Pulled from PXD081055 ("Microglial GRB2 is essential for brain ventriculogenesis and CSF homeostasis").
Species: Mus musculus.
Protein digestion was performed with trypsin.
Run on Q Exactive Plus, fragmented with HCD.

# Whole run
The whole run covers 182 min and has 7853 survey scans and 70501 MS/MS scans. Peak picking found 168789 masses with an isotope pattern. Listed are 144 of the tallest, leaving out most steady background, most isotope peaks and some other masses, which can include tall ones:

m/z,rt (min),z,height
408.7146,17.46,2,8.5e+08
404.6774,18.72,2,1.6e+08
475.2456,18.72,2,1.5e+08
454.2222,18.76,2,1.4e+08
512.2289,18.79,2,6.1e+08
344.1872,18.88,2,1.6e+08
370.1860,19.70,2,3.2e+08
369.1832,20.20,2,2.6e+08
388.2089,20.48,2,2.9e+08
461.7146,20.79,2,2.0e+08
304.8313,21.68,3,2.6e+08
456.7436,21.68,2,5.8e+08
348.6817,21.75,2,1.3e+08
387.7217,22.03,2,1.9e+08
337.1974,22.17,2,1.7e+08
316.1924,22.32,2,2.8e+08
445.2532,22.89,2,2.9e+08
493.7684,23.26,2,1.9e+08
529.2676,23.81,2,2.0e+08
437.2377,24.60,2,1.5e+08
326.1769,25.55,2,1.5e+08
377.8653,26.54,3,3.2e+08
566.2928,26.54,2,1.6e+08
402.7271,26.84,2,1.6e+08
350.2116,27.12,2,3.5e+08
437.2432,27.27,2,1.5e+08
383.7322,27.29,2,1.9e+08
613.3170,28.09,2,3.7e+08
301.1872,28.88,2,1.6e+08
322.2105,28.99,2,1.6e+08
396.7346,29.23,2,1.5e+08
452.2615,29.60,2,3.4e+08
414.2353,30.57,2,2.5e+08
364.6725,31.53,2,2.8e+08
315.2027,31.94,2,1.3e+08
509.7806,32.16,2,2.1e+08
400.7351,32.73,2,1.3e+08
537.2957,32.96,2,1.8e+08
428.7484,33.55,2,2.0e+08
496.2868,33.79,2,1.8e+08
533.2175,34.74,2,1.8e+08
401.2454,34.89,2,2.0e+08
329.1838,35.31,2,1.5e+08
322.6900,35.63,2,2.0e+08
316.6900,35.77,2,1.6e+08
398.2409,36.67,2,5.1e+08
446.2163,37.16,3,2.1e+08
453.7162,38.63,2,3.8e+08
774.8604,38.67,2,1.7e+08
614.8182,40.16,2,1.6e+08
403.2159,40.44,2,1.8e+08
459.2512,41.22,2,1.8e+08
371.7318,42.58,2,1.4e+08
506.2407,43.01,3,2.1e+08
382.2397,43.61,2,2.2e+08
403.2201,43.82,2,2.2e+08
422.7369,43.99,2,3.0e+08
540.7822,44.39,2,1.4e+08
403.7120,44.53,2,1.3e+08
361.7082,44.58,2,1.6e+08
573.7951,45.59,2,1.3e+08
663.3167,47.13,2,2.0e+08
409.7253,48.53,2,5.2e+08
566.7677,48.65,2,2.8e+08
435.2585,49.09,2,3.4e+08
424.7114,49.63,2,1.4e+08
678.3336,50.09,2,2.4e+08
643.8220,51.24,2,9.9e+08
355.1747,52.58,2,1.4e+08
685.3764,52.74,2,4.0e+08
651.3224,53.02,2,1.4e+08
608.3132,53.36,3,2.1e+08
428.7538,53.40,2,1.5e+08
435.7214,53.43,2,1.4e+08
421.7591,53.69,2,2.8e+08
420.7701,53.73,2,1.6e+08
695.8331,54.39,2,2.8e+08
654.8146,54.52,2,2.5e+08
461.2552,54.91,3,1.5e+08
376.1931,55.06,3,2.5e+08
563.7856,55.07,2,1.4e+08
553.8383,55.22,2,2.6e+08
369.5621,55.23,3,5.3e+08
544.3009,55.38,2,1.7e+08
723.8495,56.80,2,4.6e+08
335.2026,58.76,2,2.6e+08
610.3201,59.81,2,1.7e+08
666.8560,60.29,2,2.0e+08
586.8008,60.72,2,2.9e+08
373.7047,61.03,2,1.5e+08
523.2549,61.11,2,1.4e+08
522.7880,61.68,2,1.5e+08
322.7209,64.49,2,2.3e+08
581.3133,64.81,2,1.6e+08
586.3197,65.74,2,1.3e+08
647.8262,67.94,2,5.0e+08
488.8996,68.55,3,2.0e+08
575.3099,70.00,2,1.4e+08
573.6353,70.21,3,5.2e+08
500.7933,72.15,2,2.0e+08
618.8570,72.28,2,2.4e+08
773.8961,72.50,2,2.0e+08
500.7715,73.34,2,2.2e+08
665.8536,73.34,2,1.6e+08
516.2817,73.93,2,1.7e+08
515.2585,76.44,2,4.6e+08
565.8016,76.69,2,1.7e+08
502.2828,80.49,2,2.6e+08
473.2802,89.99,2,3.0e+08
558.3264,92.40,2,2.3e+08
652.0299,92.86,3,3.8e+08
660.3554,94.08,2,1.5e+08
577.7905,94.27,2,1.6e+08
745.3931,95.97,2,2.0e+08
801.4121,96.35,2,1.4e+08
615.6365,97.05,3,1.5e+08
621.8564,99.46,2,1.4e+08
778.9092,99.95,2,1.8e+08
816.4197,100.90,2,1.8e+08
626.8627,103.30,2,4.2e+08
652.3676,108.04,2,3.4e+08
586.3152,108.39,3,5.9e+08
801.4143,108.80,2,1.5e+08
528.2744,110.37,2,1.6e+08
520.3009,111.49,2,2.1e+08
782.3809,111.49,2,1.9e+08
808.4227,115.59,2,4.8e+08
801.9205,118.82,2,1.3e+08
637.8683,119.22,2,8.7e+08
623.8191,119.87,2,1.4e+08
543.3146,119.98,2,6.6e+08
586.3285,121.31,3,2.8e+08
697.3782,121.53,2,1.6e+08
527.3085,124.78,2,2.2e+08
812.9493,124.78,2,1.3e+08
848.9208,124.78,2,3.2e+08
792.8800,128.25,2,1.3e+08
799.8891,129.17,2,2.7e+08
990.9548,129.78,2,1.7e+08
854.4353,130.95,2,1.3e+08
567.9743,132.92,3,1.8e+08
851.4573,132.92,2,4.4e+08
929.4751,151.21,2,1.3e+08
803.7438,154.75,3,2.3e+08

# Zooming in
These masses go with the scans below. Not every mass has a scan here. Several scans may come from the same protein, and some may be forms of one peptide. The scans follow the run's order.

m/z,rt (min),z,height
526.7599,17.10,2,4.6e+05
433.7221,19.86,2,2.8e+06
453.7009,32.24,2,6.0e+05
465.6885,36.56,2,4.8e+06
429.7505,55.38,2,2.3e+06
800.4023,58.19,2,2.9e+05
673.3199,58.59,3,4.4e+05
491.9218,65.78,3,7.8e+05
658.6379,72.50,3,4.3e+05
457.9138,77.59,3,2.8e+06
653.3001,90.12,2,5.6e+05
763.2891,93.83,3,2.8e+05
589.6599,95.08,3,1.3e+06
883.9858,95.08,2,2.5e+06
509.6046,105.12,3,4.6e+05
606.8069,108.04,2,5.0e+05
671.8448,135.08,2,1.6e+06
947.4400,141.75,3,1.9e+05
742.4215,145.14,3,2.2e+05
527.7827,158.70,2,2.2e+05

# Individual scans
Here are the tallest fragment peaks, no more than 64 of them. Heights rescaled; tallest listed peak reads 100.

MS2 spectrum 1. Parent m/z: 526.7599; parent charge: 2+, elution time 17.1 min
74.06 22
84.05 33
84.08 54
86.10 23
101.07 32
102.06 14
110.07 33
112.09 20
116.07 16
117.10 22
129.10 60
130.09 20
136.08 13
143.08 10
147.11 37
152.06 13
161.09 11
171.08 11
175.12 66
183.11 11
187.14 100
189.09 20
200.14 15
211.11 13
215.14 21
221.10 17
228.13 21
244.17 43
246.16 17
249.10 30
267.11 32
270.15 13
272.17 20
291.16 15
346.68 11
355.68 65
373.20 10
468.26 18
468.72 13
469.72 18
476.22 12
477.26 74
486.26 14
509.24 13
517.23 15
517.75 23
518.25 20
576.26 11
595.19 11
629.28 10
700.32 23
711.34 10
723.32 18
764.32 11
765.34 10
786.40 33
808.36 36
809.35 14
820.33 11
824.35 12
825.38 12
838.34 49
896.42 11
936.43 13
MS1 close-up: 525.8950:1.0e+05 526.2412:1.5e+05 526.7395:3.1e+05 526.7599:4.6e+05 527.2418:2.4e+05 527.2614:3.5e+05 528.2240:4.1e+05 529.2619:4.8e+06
Candidate: VQDEYSRR
P(correct): 98%
Other possibilities: nothing close
Source protein: Synaptic vesicle glycoprotein 2A (Sv2a, Q9JIS5)
Annotated peaks:
m/z 84.05: Imm-E-H2O
m/z 101.07: Imm-Q
m/z 102.06: Imm-E
m/z 112.09: Imm-R-NH3
m/z 136.08: Imm-Y
m/z 175.12: y(1)
m/z 200.14: a(2)
m/z 211.11: b(2)-NH3
m/z 228.13: b(2)
m/z 291.16: y(4)++
m/z 346.68: y(5)-H2O++
m/z 355.68: y(5)++
m/z 517.75: p-H2O++
m/z 518.25: p-NH3++
m/z 808.36: y(6)-NH3
m/z 825.38: y(6)
m/z 936.43: y(7)-NH3

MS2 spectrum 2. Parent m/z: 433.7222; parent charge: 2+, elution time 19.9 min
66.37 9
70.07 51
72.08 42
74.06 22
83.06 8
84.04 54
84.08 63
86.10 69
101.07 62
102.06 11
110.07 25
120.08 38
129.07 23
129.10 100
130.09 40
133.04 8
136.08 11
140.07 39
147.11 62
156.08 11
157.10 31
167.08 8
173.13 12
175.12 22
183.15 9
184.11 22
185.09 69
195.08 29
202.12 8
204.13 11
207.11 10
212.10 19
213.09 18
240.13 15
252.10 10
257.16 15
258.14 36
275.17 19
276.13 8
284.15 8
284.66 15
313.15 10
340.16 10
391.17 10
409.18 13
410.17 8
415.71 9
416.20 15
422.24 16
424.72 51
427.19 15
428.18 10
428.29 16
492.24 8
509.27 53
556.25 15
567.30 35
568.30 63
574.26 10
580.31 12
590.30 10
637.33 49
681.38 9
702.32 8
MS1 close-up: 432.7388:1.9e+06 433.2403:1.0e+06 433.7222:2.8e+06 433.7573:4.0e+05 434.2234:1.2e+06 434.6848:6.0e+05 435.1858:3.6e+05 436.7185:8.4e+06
Candidate: QTGASFQK
P(correct): 99%
Other possibilities: nothing close
Source protein: Secretory carrier-associated membrane protein 3 (Scamp3, O35609)
Annotated peaks:
m/z 74.06: Imm-T
m/z 84.04: Imm-Q-NH3
m/z 84.08: Imm-K-NH3
m/z 101.07: a(1)
m/z 120.08: Imm-F
m/z 129.10: y(1)-H2O
m/z 130.09: y(1)-NH3
m/z 147.11: y(1)
m/z 202.12: a(2)
m/z 212.10: b(2)-H2O
m/z 213.09: b(2)-NH3
m/z 257.16: y(2)-H2O
m/z 258.14: y(2)-NH3
m/z 275.17: y(2)
m/z 340.16: b(4)-H2O
m/z 422.24: y(3)
m/z 424.72: p-H2O++
m/z 427.19: b(5)-H2O
m/z 428.18: b(5)-NH3
m/z 492.24: y(4)-NH3
m/z 509.27: y(4)
m/z 574.26: b(6)-H2O
m/z 580.31: y(5)
m/z 637.33: y(6)
m/z 702.32: b(7)-H2O

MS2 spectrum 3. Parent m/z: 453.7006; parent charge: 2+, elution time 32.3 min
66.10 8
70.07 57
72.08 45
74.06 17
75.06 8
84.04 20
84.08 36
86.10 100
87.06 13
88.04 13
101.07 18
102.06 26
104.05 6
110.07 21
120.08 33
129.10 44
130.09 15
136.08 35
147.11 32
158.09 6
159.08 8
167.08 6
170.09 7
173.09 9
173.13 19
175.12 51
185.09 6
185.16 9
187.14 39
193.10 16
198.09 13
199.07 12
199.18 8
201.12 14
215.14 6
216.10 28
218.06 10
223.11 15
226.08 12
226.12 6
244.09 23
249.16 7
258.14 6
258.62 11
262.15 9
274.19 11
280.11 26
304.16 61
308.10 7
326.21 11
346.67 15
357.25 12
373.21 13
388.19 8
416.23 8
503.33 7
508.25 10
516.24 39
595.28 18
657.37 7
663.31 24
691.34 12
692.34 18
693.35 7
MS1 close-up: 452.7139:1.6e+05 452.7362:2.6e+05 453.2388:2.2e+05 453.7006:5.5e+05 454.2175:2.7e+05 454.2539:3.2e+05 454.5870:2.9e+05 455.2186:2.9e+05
Candidate: NEFPDER
P(correct): 95%
Other possibilities: nothing close
Source protein: Glycerophosphodiester phosphodiesterase 1 (Gde1, Q9JL56)
Annotated peaks:
m/z 70.07: Imm-P
m/z 84.04: Imm-E-H2O
m/z 87.06: a(1)
m/z 88.04: Imm-D
m/z 102.06: Imm-E
m/z 120.08: Imm-F
m/z 158.09: y(1)-NH3
m/z 175.12: y(1)
m/z 216.10: a(2)
m/z 226.08: b(2)-H2O
m/z 244.09: b(2)
m/z 258.62: y(4)++
m/z 304.16: y(2)
m/z 516.24: y(4)
m/z 663.31: y(5)

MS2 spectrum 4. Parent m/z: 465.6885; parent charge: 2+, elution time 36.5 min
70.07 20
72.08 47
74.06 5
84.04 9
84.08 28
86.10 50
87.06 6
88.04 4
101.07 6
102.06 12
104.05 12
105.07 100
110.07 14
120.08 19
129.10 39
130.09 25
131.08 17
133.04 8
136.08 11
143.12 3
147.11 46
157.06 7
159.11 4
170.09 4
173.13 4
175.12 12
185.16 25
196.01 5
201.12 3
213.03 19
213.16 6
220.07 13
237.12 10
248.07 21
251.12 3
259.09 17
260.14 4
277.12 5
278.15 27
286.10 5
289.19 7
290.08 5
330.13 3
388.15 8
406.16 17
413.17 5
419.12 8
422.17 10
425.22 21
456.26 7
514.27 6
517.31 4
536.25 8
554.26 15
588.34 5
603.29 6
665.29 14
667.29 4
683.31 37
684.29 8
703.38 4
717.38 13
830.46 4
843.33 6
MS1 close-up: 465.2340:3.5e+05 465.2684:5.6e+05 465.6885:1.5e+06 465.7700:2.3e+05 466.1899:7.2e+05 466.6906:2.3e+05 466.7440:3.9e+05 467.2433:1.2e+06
Candidate: SC[Carbamidomethyl]EEFMK
P(correct): 99%
Other possibilities: nothing close
Source protein: Calbindin (Calb1, P12658)
Annotated peaks:
m/z 84.04: Imm-E-H2O
m/z 84.08: Imm-K-NH3
m/z 102.06: Imm-E
m/z 104.05: Imm-M
m/z 120.08: Imm-F
m/z 129.10: y(1)-H2O
m/z 130.09: y(1)-NH3
m/z 133.04: Imm-C(cam)
m/z 147.11: y(1)
m/z 220.07: a(2)
m/z 248.07: b(2)
m/z 260.14: y(2)-H2O
m/z 278.15: y(2)
m/z 388.15: internal-EEF-H2O
m/z 406.16: internal-EEF
m/z 413.17: y(6)-H2O++
m/z 419.12: internal-C[Carbamidomethyl]EE
m/z 422.17: y(6)++
m/z 425.22: y(3)
m/z 536.25: y(4)-H2O
m/z 554.26: y(4)
m/z 665.29: y(5)-H2O
m/z 683.31: y(5)
m/z 843.33: y(6)
Likely also present: VLEEAVAAK (2+), giving b(2) 213.16, y(3) 289.19, y(6) 588.34, y(7) 717.38, y(8) 830.46

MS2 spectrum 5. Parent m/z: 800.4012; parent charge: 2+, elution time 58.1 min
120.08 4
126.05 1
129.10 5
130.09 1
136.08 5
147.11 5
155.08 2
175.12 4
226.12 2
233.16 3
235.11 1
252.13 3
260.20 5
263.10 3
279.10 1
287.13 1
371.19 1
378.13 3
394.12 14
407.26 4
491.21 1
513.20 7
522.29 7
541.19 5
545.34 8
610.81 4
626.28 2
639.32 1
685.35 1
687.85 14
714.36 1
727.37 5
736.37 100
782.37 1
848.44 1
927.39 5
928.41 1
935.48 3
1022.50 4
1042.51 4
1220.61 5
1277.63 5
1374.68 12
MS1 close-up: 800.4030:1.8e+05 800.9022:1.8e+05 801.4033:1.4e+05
Candidate: GAPPGPTSSTSDLSGIR
P(correct): 99%
Other possibilities: nothing close
Source protein: GDP-D-glucose phosphorylase 1 (Gdpgp1, Q3TLS3)
Annotated peaks:
m/z 155.08: internal-PG
m/z 175.12: y(1)
m/z 226.12: b(3)
m/z 252.13: internal-PPG
m/z 545.34: y(5)
m/z 610.81: y(12)++
m/z 639.32: y(13)++
m/z 687.85: y(14)++
m/z 727.37: y(15)-H2O++
m/z 736.37: y(15)++
m/z 848.44: y(8)
m/z 935.48: y(9)
m/z 1022.50: y(10)
m/z 1220.61: y(12)
m/z 1277.63: y(13)
m/z 1374.68: y(14)

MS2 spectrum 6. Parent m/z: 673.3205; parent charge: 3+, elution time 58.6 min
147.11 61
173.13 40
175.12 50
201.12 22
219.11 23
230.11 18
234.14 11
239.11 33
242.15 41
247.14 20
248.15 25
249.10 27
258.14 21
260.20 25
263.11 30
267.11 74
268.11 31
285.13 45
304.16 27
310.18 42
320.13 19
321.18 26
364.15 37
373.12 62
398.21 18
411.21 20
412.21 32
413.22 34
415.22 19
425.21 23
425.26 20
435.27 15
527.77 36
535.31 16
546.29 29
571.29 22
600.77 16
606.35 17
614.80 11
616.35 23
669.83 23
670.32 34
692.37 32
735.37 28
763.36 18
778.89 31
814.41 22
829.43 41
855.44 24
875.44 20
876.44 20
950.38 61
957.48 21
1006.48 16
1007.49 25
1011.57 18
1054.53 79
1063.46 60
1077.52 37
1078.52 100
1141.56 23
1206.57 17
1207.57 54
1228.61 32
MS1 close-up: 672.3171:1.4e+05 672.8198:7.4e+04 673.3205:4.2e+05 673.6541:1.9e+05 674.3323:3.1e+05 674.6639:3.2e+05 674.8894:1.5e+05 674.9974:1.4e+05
Candidate: ENM[Oxidation]ASLQSSPQHQELFR
P(correct): 99%
Other possibilities: nothing close
Source protein: Very long-chain specific acyl-CoA dehydrogenase, mitochondrial (Acadvl, P50544)
Annotated peaks:
m/z 175.12: y(1)
m/z 373.12: b(3)-H2O
m/z 415.22: y(6)++
m/z 435.27: y(3)
m/z 527.77: y(8)++
m/z 571.29: y(9)++
m/z 614.80: y(10)++
m/z 669.83: y(11)-H2O++
m/z 670.32: y(11)-NH3++
m/z 692.37: y(5)
m/z 735.37: y(12)++
m/z 778.89: y(13)++
m/z 814.41: y(14)++
m/z 829.43: y(6)
m/z 957.48: y(7)
m/z 1054.53: y(8)
m/z 1141.56: y(9)
m/z 1228.61: y(10)

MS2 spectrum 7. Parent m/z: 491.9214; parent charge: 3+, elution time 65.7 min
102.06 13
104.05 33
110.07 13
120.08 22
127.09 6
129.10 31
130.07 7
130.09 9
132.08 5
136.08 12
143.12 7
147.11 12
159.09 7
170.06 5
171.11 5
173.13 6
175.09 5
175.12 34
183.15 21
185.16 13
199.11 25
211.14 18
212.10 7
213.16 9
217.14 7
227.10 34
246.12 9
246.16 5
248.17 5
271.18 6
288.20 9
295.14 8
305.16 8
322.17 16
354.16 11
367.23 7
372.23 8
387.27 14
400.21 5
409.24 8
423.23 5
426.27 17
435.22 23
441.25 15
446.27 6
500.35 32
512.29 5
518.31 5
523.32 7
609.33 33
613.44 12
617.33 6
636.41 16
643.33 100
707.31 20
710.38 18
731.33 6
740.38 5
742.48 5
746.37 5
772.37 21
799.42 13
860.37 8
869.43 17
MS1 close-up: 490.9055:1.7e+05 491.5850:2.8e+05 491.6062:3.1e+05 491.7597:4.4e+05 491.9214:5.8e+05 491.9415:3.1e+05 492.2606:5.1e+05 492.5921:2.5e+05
Candidate: VASALPGMENVQEK isolated at M+1
P(correct): 70%
Other possibilities: nothing close
Source protein: Ras-related protein Rab-6B (Rab6b, P61294), if the peptide is right
Annotated peaks:
m/z 102.06: Imm-E
m/z 104.05: Imm-M
m/z 129.10: y(1)-H2O
m/z 130.09: y(1)-NH3
m/z 143.12: a(2)
m/z 147.11: y(1)
m/z 171.11: b(2)
m/z 617.33: y(5)
m/z 746.37: y(6)
m/z 860.37: y(7)-NH3

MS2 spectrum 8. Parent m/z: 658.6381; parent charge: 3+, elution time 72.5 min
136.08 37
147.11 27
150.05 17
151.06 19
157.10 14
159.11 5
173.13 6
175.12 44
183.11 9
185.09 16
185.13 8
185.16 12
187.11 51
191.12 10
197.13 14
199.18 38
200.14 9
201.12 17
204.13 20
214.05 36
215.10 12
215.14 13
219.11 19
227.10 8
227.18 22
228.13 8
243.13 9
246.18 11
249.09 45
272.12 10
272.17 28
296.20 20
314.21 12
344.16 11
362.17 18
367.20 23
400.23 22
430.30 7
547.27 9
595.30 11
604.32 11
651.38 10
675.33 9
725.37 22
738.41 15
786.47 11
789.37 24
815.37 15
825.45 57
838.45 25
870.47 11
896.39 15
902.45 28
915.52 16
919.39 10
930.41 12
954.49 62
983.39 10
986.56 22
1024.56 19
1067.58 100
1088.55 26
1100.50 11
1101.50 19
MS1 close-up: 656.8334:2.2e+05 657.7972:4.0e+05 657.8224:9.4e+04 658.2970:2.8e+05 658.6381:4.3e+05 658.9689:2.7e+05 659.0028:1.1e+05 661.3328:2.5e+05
Candidate: ISQQVFDGNNM[Oxidation]EDIYGK
P(correct): 90%
Other possibilities: nothing close
Source protein: Mannose-6-phosphate isomerase (Mpi, Q924M7)
Annotated peaks:
m/z 136.08: Imm-Y
m/z 147.11: y(1)
m/z 173.13: a(2)
m/z 183.11: b(2)-H2O
m/z 187.11: y(2)-NH3
m/z 201.12: b(2)
m/z 204.13: y(2)
m/z 367.20: y(3)
m/z 595.30: y(5)

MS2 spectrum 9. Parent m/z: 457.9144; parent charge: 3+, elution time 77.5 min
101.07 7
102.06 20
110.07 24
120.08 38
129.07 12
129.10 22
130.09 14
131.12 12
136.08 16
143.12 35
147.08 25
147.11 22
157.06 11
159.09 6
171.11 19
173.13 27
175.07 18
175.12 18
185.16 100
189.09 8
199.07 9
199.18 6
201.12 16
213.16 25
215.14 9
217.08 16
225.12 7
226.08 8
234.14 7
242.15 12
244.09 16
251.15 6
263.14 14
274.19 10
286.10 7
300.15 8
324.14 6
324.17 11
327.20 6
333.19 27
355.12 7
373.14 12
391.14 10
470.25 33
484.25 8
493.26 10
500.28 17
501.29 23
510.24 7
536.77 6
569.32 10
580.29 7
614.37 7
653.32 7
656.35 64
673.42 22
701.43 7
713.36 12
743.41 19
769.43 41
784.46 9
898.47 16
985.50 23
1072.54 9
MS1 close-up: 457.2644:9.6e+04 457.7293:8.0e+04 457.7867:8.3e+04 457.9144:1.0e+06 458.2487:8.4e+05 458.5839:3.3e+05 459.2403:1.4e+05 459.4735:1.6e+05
Candidate: VLSSSEISVHWK
P(correct): 99%
Other possibilities: nothing close
Source protein: Contactin-1 (Cntn1, P12960)
Annotated peaks:
m/z 102.06: Imm-E
m/z 110.07: Imm-H
m/z 129.10: y(1)-H2O
m/z 130.09: y(1)-NH3
m/z 147.08: internal-SS-CO
m/z 147.11: y(1)
m/z 157.06: internal-SS-H2O
m/z 159.09: Imm-W
m/z 173.13: internal-LS-CO
m/z 175.07: internal-SS
m/z 185.16: a(2)
m/z 189.09: internal-SE-CO
m/z 199.07: internal-SE-H2O
m/z 201.12: internal-LS
m/z 213.16: b(2)
m/z 217.08: internal-SE
m/z 324.17: internal-SVH
m/z 333.19: y(2)
m/z 391.14: internal-SSSE
m/z 470.25: y(3)
m/z 484.25: y(8)-H2O++
m/z 493.26: y(8)++
m/z 510.24: internal-SVHW
m/z 536.77: y(9)++
m/z 569.32: y(4)
m/z 580.29: y(10)++
m/z 656.35: y(5)
m/z 769.43: y(6)
m/z 898.47: y(7)
m/z 985.50: y(8)
m/z 1072.54: y(9)

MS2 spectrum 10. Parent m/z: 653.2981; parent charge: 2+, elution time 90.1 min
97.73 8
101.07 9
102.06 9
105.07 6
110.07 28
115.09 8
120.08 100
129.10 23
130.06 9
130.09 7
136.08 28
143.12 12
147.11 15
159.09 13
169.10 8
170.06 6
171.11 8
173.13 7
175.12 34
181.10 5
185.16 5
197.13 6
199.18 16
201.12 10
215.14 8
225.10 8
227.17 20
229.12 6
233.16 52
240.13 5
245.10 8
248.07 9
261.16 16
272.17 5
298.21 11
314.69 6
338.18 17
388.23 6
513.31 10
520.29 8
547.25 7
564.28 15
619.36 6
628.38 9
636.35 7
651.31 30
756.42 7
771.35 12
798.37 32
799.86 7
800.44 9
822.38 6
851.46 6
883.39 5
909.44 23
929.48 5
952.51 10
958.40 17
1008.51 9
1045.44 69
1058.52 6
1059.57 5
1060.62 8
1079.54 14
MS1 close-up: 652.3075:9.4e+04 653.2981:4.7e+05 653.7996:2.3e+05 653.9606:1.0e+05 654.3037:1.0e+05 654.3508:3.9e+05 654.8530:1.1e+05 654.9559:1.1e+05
Candidate: FLSC[Carbamidomethyl]FSPEYR
P(correct): 99%
Other possibilities: nothing close
Source protein: Synaptic vesicle glycoprotein 2A (Sv2a, Q9JIS5)
Annotated peaks:
m/z 102.06: Imm-E
m/z 120.08: Imm-F
m/z 136.08: Imm-Y
m/z 173.13: internal-LS-CO
m/z 175.12: y(1)
m/z 201.12: internal-LS
m/z 233.16: a(2)
m/z 248.07: internal-SC[Carbamidomethyl]
m/z 261.16: b(2)
m/z 338.18: y(2)
m/z 547.25: y(4)-NH3
m/z 564.28: y(4)
m/z 651.31: y(5)
m/z 798.37: y(6)
m/z 958.40: y(7)
m/z 1045.44: y(8)

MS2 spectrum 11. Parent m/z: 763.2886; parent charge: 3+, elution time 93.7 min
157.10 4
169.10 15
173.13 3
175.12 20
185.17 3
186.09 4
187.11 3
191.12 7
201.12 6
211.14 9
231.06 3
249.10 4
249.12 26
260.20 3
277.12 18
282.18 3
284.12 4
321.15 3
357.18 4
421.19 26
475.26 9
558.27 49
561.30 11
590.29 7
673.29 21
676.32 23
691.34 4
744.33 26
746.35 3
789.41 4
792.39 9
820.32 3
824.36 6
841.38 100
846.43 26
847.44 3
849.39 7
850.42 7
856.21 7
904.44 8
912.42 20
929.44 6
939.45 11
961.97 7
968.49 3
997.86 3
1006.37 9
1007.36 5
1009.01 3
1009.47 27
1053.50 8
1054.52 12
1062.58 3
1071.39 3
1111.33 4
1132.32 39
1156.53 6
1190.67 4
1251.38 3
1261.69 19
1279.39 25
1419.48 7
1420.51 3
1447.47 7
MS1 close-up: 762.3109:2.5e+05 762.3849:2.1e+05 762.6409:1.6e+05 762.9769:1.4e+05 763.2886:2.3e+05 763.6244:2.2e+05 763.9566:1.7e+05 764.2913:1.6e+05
Candidate: FEEEDDDDDFPAPADGYYR + a sodium ion in place of a proton (+21.982 Da) (site open)
P(correct): 90%
Other possibilities: nothing close
Source protein: Synaptic vesicle glycoprotein 2A (Sv2a, Q9JIS5)
Annotated peaks:
m/z 169.10: internal-PA
m/z 175.12: y(1)
m/z 231.06: internal-DD
m/z 249.12: a(2)
m/z 277.12: b(2)
m/z 284.12: internal-PAD
m/z 321.15: y(2)-NH3
m/z 421.19: y(7)++
m/z 558.27: y(4)
m/z 673.29: y(5)
m/z 744.33: y(6)
m/z 824.36: y(7)-NH3
m/z 841.38: y(7)
m/z 912.42: y(8)
m/z 997.86: y(17)-NH3++
m/z 1006.37: y(17)++
m/z 1009.47: y(9)
m/z 1132.32: b(9)
m/z 1251.38: a(10)
m/z 1279.39: b(10)
m/z 1419.48: a(12)
m/z 1447.47: b(12)

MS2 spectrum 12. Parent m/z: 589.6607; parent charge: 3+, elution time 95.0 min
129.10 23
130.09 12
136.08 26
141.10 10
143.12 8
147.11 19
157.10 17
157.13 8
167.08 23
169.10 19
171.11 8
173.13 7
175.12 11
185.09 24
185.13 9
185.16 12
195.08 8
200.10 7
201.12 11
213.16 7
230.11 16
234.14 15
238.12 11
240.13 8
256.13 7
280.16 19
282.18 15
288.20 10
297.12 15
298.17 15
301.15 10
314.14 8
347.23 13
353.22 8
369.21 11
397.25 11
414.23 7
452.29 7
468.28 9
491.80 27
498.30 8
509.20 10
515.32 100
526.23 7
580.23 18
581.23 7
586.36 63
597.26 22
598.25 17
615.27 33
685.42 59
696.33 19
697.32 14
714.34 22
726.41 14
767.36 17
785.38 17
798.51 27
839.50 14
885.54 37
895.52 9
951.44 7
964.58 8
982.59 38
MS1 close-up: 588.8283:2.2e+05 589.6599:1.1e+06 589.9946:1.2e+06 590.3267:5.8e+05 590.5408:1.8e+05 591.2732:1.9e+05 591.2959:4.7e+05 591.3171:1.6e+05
Candidate: QGQETAVAPSLVAPALSK
P(correct): 99%
Other possibilities: nothing close
Source protein: Microtubule-associated protein RP/EB family member 1 (Mapre1, Q61166)
Annotated peaks:
m/z 129.10: y(1)-H2O
m/z 130.09: y(1)-NH3
m/z 141.10: internal-AP-CO
m/z 143.12: internal-AV-CO
m/z 147.11: y(1)
m/z 157.10: internal-PS-CO
m/z 157.13: internal-AL-CO
m/z 167.08: internal-PS-H2O
m/z 169.10: internal-AP
m/z 171.11: internal-AV
m/z 185.09: internal-PS
m/z 185.13: internal-AL
m/z 185.16: internal-LV-CO
m/z 201.12: y(4)-NH3++
m/z 213.16: internal-LV
m/z 234.14: y(2)
m/z 238.12: internal-APS-H2O
m/z 240.13: internal-APA
m/z 256.13: internal-APS
m/z 280.16: internal-PSL-H2O
m/z 282.18: internal-PAL
m/z 297.12: b(3)-NH3
m/z 298.17: internal-PSL
m/z 314.14: b(3)
m/z 347.23: y(3)
m/z 353.22: internal-APAL
m/z 369.21: internal-APSL
m/z 468.28: internal-PSLVA
m/z 491.80: y(10)++
m/z 515.32: y(5)
m/z 526.23: b(5)-H2O
m/z 586.36: y(6)
m/z 597.26: b(6)-H2O
m/z 598.25: b(6)-NH3
m/z 615.27: b(6)
m/z 685.42: y(7)
m/z 696.33: b(7)-H2O
m/z 714.34: b(7)
m/z 767.36: b(8)-H2O
m/z 785.38: b(8)
m/z 798.51: y(8)
m/z 885.54: y(9)
m/z 951.44: b(10)-H2O
m/z 964.58: y(10)-H2O
m/z 982.59: y(10)

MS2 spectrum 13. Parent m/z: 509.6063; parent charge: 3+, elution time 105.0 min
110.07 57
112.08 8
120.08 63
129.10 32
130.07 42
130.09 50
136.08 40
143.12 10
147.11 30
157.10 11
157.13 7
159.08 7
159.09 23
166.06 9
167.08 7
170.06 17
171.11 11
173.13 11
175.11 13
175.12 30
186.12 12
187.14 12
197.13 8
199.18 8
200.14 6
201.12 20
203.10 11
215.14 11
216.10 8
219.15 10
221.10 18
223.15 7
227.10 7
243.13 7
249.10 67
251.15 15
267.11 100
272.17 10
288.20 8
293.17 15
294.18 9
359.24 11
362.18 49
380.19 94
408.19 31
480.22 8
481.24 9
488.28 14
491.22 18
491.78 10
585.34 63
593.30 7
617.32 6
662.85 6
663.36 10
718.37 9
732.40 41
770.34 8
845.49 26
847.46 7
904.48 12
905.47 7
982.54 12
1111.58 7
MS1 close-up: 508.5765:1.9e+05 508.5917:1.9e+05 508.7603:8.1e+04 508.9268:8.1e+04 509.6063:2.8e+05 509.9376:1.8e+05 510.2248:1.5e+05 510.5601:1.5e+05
Candidate: TTNVEHLFPELAR
P(correct): 90%
Other possibilities: nothing close
Source protein: Glycerophosphodiester phosphodiesterase domain-containing protein 5 (Gdpd5, Q640M6)
Annotated peaks:
m/z 110.07: Imm-H
m/z 120.08: Imm-F
m/z 175.11: a(2)
m/z 175.12: y(1)
m/z 203.10: b(2)
m/z 293.17: y(5)++
m/z 359.24: y(3)
m/z 362.18: internal-EHL-H2O
m/z 380.19: internal-EHL
m/z 480.22: internal-NVEH
m/z 488.28: y(4)
m/z 491.78: y(8)++
m/z 585.34: y(5)
m/z 662.85: y(11)++
m/z 663.36: y(11)++ isotope
m/z 732.40: y(6)
m/z 845.49: y(7)
m/z 982.54: y(8)
m/z 1111.58: y(9)

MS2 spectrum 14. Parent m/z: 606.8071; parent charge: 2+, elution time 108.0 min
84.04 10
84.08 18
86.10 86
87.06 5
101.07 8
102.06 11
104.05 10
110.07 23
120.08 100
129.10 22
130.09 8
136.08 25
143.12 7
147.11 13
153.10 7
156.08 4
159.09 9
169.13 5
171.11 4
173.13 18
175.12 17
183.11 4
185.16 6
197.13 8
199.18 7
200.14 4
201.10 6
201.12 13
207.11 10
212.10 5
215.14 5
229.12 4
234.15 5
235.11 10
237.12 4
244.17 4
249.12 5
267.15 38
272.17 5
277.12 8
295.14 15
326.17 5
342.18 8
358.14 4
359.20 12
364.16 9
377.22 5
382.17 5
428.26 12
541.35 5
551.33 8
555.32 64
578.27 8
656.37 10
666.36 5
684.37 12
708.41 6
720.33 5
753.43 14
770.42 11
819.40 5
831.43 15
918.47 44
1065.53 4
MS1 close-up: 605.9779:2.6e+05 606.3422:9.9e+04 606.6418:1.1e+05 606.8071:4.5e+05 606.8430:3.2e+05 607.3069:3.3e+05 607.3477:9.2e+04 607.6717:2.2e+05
Candidate: FFSFEPVPSR
P(correct): 99%
Other possibilities: nothing close
Source protein: Glycerophosphodiester phosphodiesterase 1 (Gde1, Q9JL56)
Annotated peaks:
m/z 84.04: Imm-E-H2O
m/z 102.06: Imm-E
m/z 120.08: Imm-F
m/z 169.13: internal-PV-CO
m/z 175.12: y(1)
m/z 197.13: internal-PV
m/z 207.11: internal-FS-CO
m/z 235.11: internal-FS
m/z 249.12: internal-FE-CO
m/z 267.15: a(2)
m/z 277.12: internal-FE
m/z 295.14: b(2)
m/z 326.17: internal-EPV
m/z 342.18: y(3)-NH3
m/z 359.20: y(3)
m/z 364.16: b(3)-H2O
m/z 382.17: b(3)
m/z 555.32: y(5)
m/z 666.36: y(6)-H2O
m/z 684.37: y(6)
m/z 831.43: y(7)
m/z 918.47: y(8)
m/z 1065.53: y(9)

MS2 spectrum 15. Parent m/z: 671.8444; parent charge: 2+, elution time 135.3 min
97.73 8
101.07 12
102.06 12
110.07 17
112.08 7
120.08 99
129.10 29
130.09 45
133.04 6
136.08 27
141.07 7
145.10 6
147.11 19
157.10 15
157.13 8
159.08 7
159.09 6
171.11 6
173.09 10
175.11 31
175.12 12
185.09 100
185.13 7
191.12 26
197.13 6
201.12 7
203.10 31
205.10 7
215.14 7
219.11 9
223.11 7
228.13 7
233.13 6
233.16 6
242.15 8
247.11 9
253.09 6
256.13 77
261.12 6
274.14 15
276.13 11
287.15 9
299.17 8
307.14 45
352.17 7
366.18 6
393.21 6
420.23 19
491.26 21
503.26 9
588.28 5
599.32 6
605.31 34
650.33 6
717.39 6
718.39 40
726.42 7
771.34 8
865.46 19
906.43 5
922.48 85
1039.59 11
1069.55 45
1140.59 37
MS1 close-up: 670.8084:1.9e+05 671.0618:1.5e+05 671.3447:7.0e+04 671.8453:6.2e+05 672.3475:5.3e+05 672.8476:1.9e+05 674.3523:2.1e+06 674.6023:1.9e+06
Candidate: TTAFGFLNALC[Carbamidomethyl]K
P(correct): 99%
Other possibilities: nothing close
Source protein: Synaptic vesicle glycoprotein 2A (Sv2a, Q9JIS5)
Annotated peaks:
m/z 120.08: Imm-F
m/z 129.10: y(1)-H2O
m/z 130.09: y(1)-NH3
m/z 133.04: Imm-C(cam)
m/z 145.10: internal-TA-CO
m/z 147.11: y(1)
m/z 157.13: internal-AL-CO
m/z 173.09: internal-TA
m/z 175.11: a(2)
m/z 185.09: b(2)-H2O
m/z 185.13: internal-AL
m/z 191.12: internal-AF-CO
m/z 203.10: b(2)
m/z 205.10: internal-FG
m/z 219.11: internal-AF
m/z 228.13: internal-LN
m/z 256.13: b(3)-H2O
m/z 274.14: b(3)
m/z 276.13: internal-AFG
m/z 299.17: internal-LNA
m/z 307.14: y(2)
m/z 352.17: internal-FGF
m/z 420.23: y(3)
m/z 491.26: y(4)
m/z 588.28: y(5)-NH3
m/z 605.31: y(5)
m/z 718.39: y(6)
m/z 865.46: y(7)
m/z 906.43: b(9)-NH3
m/z 922.48: y(8)
m/z 1069.55: y(9)
m/z 1140.59: y(10)

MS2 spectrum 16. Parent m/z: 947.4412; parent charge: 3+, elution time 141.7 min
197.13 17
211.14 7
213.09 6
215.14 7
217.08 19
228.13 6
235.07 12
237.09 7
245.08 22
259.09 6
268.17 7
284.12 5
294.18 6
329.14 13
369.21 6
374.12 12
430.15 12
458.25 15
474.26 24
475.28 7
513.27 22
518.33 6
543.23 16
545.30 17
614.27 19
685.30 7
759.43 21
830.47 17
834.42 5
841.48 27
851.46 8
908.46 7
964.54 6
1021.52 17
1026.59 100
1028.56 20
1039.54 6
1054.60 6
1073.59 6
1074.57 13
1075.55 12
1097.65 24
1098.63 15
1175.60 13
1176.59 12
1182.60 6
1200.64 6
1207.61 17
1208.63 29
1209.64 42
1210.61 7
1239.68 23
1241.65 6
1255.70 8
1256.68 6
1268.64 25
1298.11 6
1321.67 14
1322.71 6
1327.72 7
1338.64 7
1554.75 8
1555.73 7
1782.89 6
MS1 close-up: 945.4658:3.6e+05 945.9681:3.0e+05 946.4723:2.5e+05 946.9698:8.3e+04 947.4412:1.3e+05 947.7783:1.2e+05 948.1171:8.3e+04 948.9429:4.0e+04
Candidate: DEEEDQTLVNLDTYTSDLHFQISK
P(correct): 90%
Other possibilities: nothing close
Source protein: Heterogeneous nuclear ribonucleoprotein U-like protein 2 (Hnrnpul2, Q00PI9)
Annotated peaks:
m/z 217.08: a(2)
m/z 245.08: b(2)
m/z 374.12: b(3)
m/z 475.28: y(4)
m/z 759.43: y(6)
m/z 834.42: y(14)++
m/z 1039.54: y(18)-NH3++
m/z 1074.57: y(9)
m/z 1175.60: y(10)
m/z 1338.64: y(11)
m/z 1554.75: y(13)

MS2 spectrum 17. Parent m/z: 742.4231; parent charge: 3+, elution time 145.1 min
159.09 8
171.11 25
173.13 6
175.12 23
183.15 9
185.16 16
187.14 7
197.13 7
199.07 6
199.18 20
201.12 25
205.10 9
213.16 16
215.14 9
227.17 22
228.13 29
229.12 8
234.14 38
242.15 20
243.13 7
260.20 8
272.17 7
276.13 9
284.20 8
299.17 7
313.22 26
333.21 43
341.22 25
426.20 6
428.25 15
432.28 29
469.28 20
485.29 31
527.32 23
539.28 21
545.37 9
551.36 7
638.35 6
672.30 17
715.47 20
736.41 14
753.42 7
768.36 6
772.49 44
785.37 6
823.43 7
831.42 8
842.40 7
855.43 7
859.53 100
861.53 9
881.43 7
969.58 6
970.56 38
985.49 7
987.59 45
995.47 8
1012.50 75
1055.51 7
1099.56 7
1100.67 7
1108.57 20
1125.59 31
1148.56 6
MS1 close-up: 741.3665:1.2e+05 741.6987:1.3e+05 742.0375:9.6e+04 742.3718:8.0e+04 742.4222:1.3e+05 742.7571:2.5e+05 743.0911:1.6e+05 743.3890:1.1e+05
Candidate: AVGIQGNLSGDLLQSGGLLVVSK
P(correct): 99%
Other possibilities: nothing close
Source protein: Prostamide/prostaglandin F synthase (Prxl2b, Q9DB60)
Annotated peaks:
m/z 171.11: b(2)
m/z 173.13: internal-LS-CO
m/z 185.16: internal-LV-CO
m/z 199.18: internal-LL-CO
m/z 201.12: internal-LS
m/z 213.16: internal-LV
m/z 227.17: internal-LL
m/z 228.13: b(3)
m/z 229.12: internal-DL
m/z 234.14: y(2)
m/z 242.15: internal-IQ
m/z 284.20: internal-GLL
m/z 299.17: internal-GIQ
m/z 313.22: a(4)
m/z 333.21: y(3)
m/z 341.22: b(4)
m/z 432.28: y(4)
m/z 469.28: b(5)
m/z 485.29: y(10)-H2O++
m/z 545.37: y(5)
m/z 715.47: y(7)
m/z 736.41: p-H2O+++
m/z 753.42: b(8)
m/z 772.49: y(8)
m/z 823.43: b(9)-NH3
m/z 859.53: y(9)
m/z 969.58: y(10)-H2O
m/z 970.56: y(10)-NH3
m/z 987.59: y(10)
m/z 995.47: b(11)-NH3
m/z 1012.50: b(11)
m/z 1100.67: y(11)
m/z 1108.57: b(12)-NH3
m/z 1125.59: b(12)

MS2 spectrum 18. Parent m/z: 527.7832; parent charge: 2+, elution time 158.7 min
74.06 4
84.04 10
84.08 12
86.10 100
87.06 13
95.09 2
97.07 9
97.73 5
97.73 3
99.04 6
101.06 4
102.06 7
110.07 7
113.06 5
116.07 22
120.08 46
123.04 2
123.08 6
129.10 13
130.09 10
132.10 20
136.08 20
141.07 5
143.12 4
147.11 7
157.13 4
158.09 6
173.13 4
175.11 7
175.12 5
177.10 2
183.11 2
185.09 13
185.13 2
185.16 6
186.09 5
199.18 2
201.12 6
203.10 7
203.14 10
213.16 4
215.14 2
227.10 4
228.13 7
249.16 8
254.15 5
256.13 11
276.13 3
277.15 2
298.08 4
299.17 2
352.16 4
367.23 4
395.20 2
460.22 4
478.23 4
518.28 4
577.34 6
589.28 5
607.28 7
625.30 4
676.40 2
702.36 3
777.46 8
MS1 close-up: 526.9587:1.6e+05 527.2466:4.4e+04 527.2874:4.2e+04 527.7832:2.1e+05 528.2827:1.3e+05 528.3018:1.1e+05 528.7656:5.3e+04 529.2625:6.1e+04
Compared with scan 15, this peptide measures about 288.12 Da lighter. Recurring here: that scan's b(2). Moved by the same mass: scan 15's y(3) to 132.10 (y(1) here), y(4) to 203.14 (y(2) here).
Candidate: TTAFGFLNAL
P(correct): 99%
Other possibilities: nothing close
Source protein: Synaptic vesicle glycoprotein 2A (Sv2a, Q9JIS5)
Annotated peaks:
m/z 74.06: a(1)
m/z 86.10: Imm-L/I
m/z 87.06: Imm-N
m/z 120.08: Imm-F
m/z 132.10: y(1)
m/z 158.09: internal-NA-CO
m/z 175.11: a(2)
m/z 185.09: b(2)-H2O
m/z 185.13: y(2)-H2O
m/z 186.09: internal-NA
m/z 203.10: b(2)
m/z 203.14: y(2)
m/z 228.13: internal-LN
m/z 256.13: b(3)-H2O
m/z 276.13: internal-AFG
m/z 299.17: y(3)-H2O
m/z 352.16: internal-FGF
m/z 460.22: b(5)-H2O
m/z 478.23: b(5)
m/z 607.28: b(6)-H2O
m/z 625.30: b(6)

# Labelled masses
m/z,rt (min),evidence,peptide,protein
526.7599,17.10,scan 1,VQDEYSRR,Sv2a
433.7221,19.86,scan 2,QTGASFQK,Scamp3
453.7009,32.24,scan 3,NEFPDER,Gde1
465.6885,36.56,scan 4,SC[Carbamidomethyl]EEFMK,Calb1
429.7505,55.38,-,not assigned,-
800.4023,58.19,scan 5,GAPPGPTSSTSDLSGIR,Gdpgp1
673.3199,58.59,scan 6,ENM[Oxidation]ASLQSSPQHQELFR,Acadvl
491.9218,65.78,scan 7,VASALPGMENVQEK isolated at M+1 (uncertain),"Rab6b, if the peptide is right"
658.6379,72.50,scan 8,ISQQVFDGNNM[Oxidation]EDIYGK,Mpi
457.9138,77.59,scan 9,VLSSSEISVHWK,Cntn1
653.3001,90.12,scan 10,FLSC[Carbamidomethyl]FSPEYR,Sv2a
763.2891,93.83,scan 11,FEEEDDDDDFPAPADGYYR with a sodium ion in place of a proton (+21.982 Da) (unlocalised),Sv2a
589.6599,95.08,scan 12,QGQETAVAPSLVAPALSK,Mapre1
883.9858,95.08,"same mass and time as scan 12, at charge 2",QGQETAVAPSLVAPALSK,Mapre1
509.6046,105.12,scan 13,TTNVEHLFPELAR,Gdpd5
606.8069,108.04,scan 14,FFSFEPVPSR,Gde1
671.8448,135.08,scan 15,TTAFGFLNALC[Carbamidomethyl]K,Sv2a
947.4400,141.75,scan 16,DEEEDQTLVNLDTYTSDLHFQISK,Hnrnpul2
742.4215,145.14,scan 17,AVGIQGNLSGDLLQSGGLLVVSK,Prxl2b
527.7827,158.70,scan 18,TTAFGFLNAL,Sv2a

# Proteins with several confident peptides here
- Scans 1, 10, 11, 15 and 18: 5 peptides of Synaptic vesicle glycoprotein 2A (Sv2a, Q9JIS5). These scans cover residues 37-44, 49-67, 435-444 and 683-694 of its 742 residues.
- Scans 3 and 14: 2 peptides of Glycerophosphodiester phosphodiesterase 1 (Gde1, Q9JL56). These scans cover residues 44-53 and 147-153 of its 331 residues.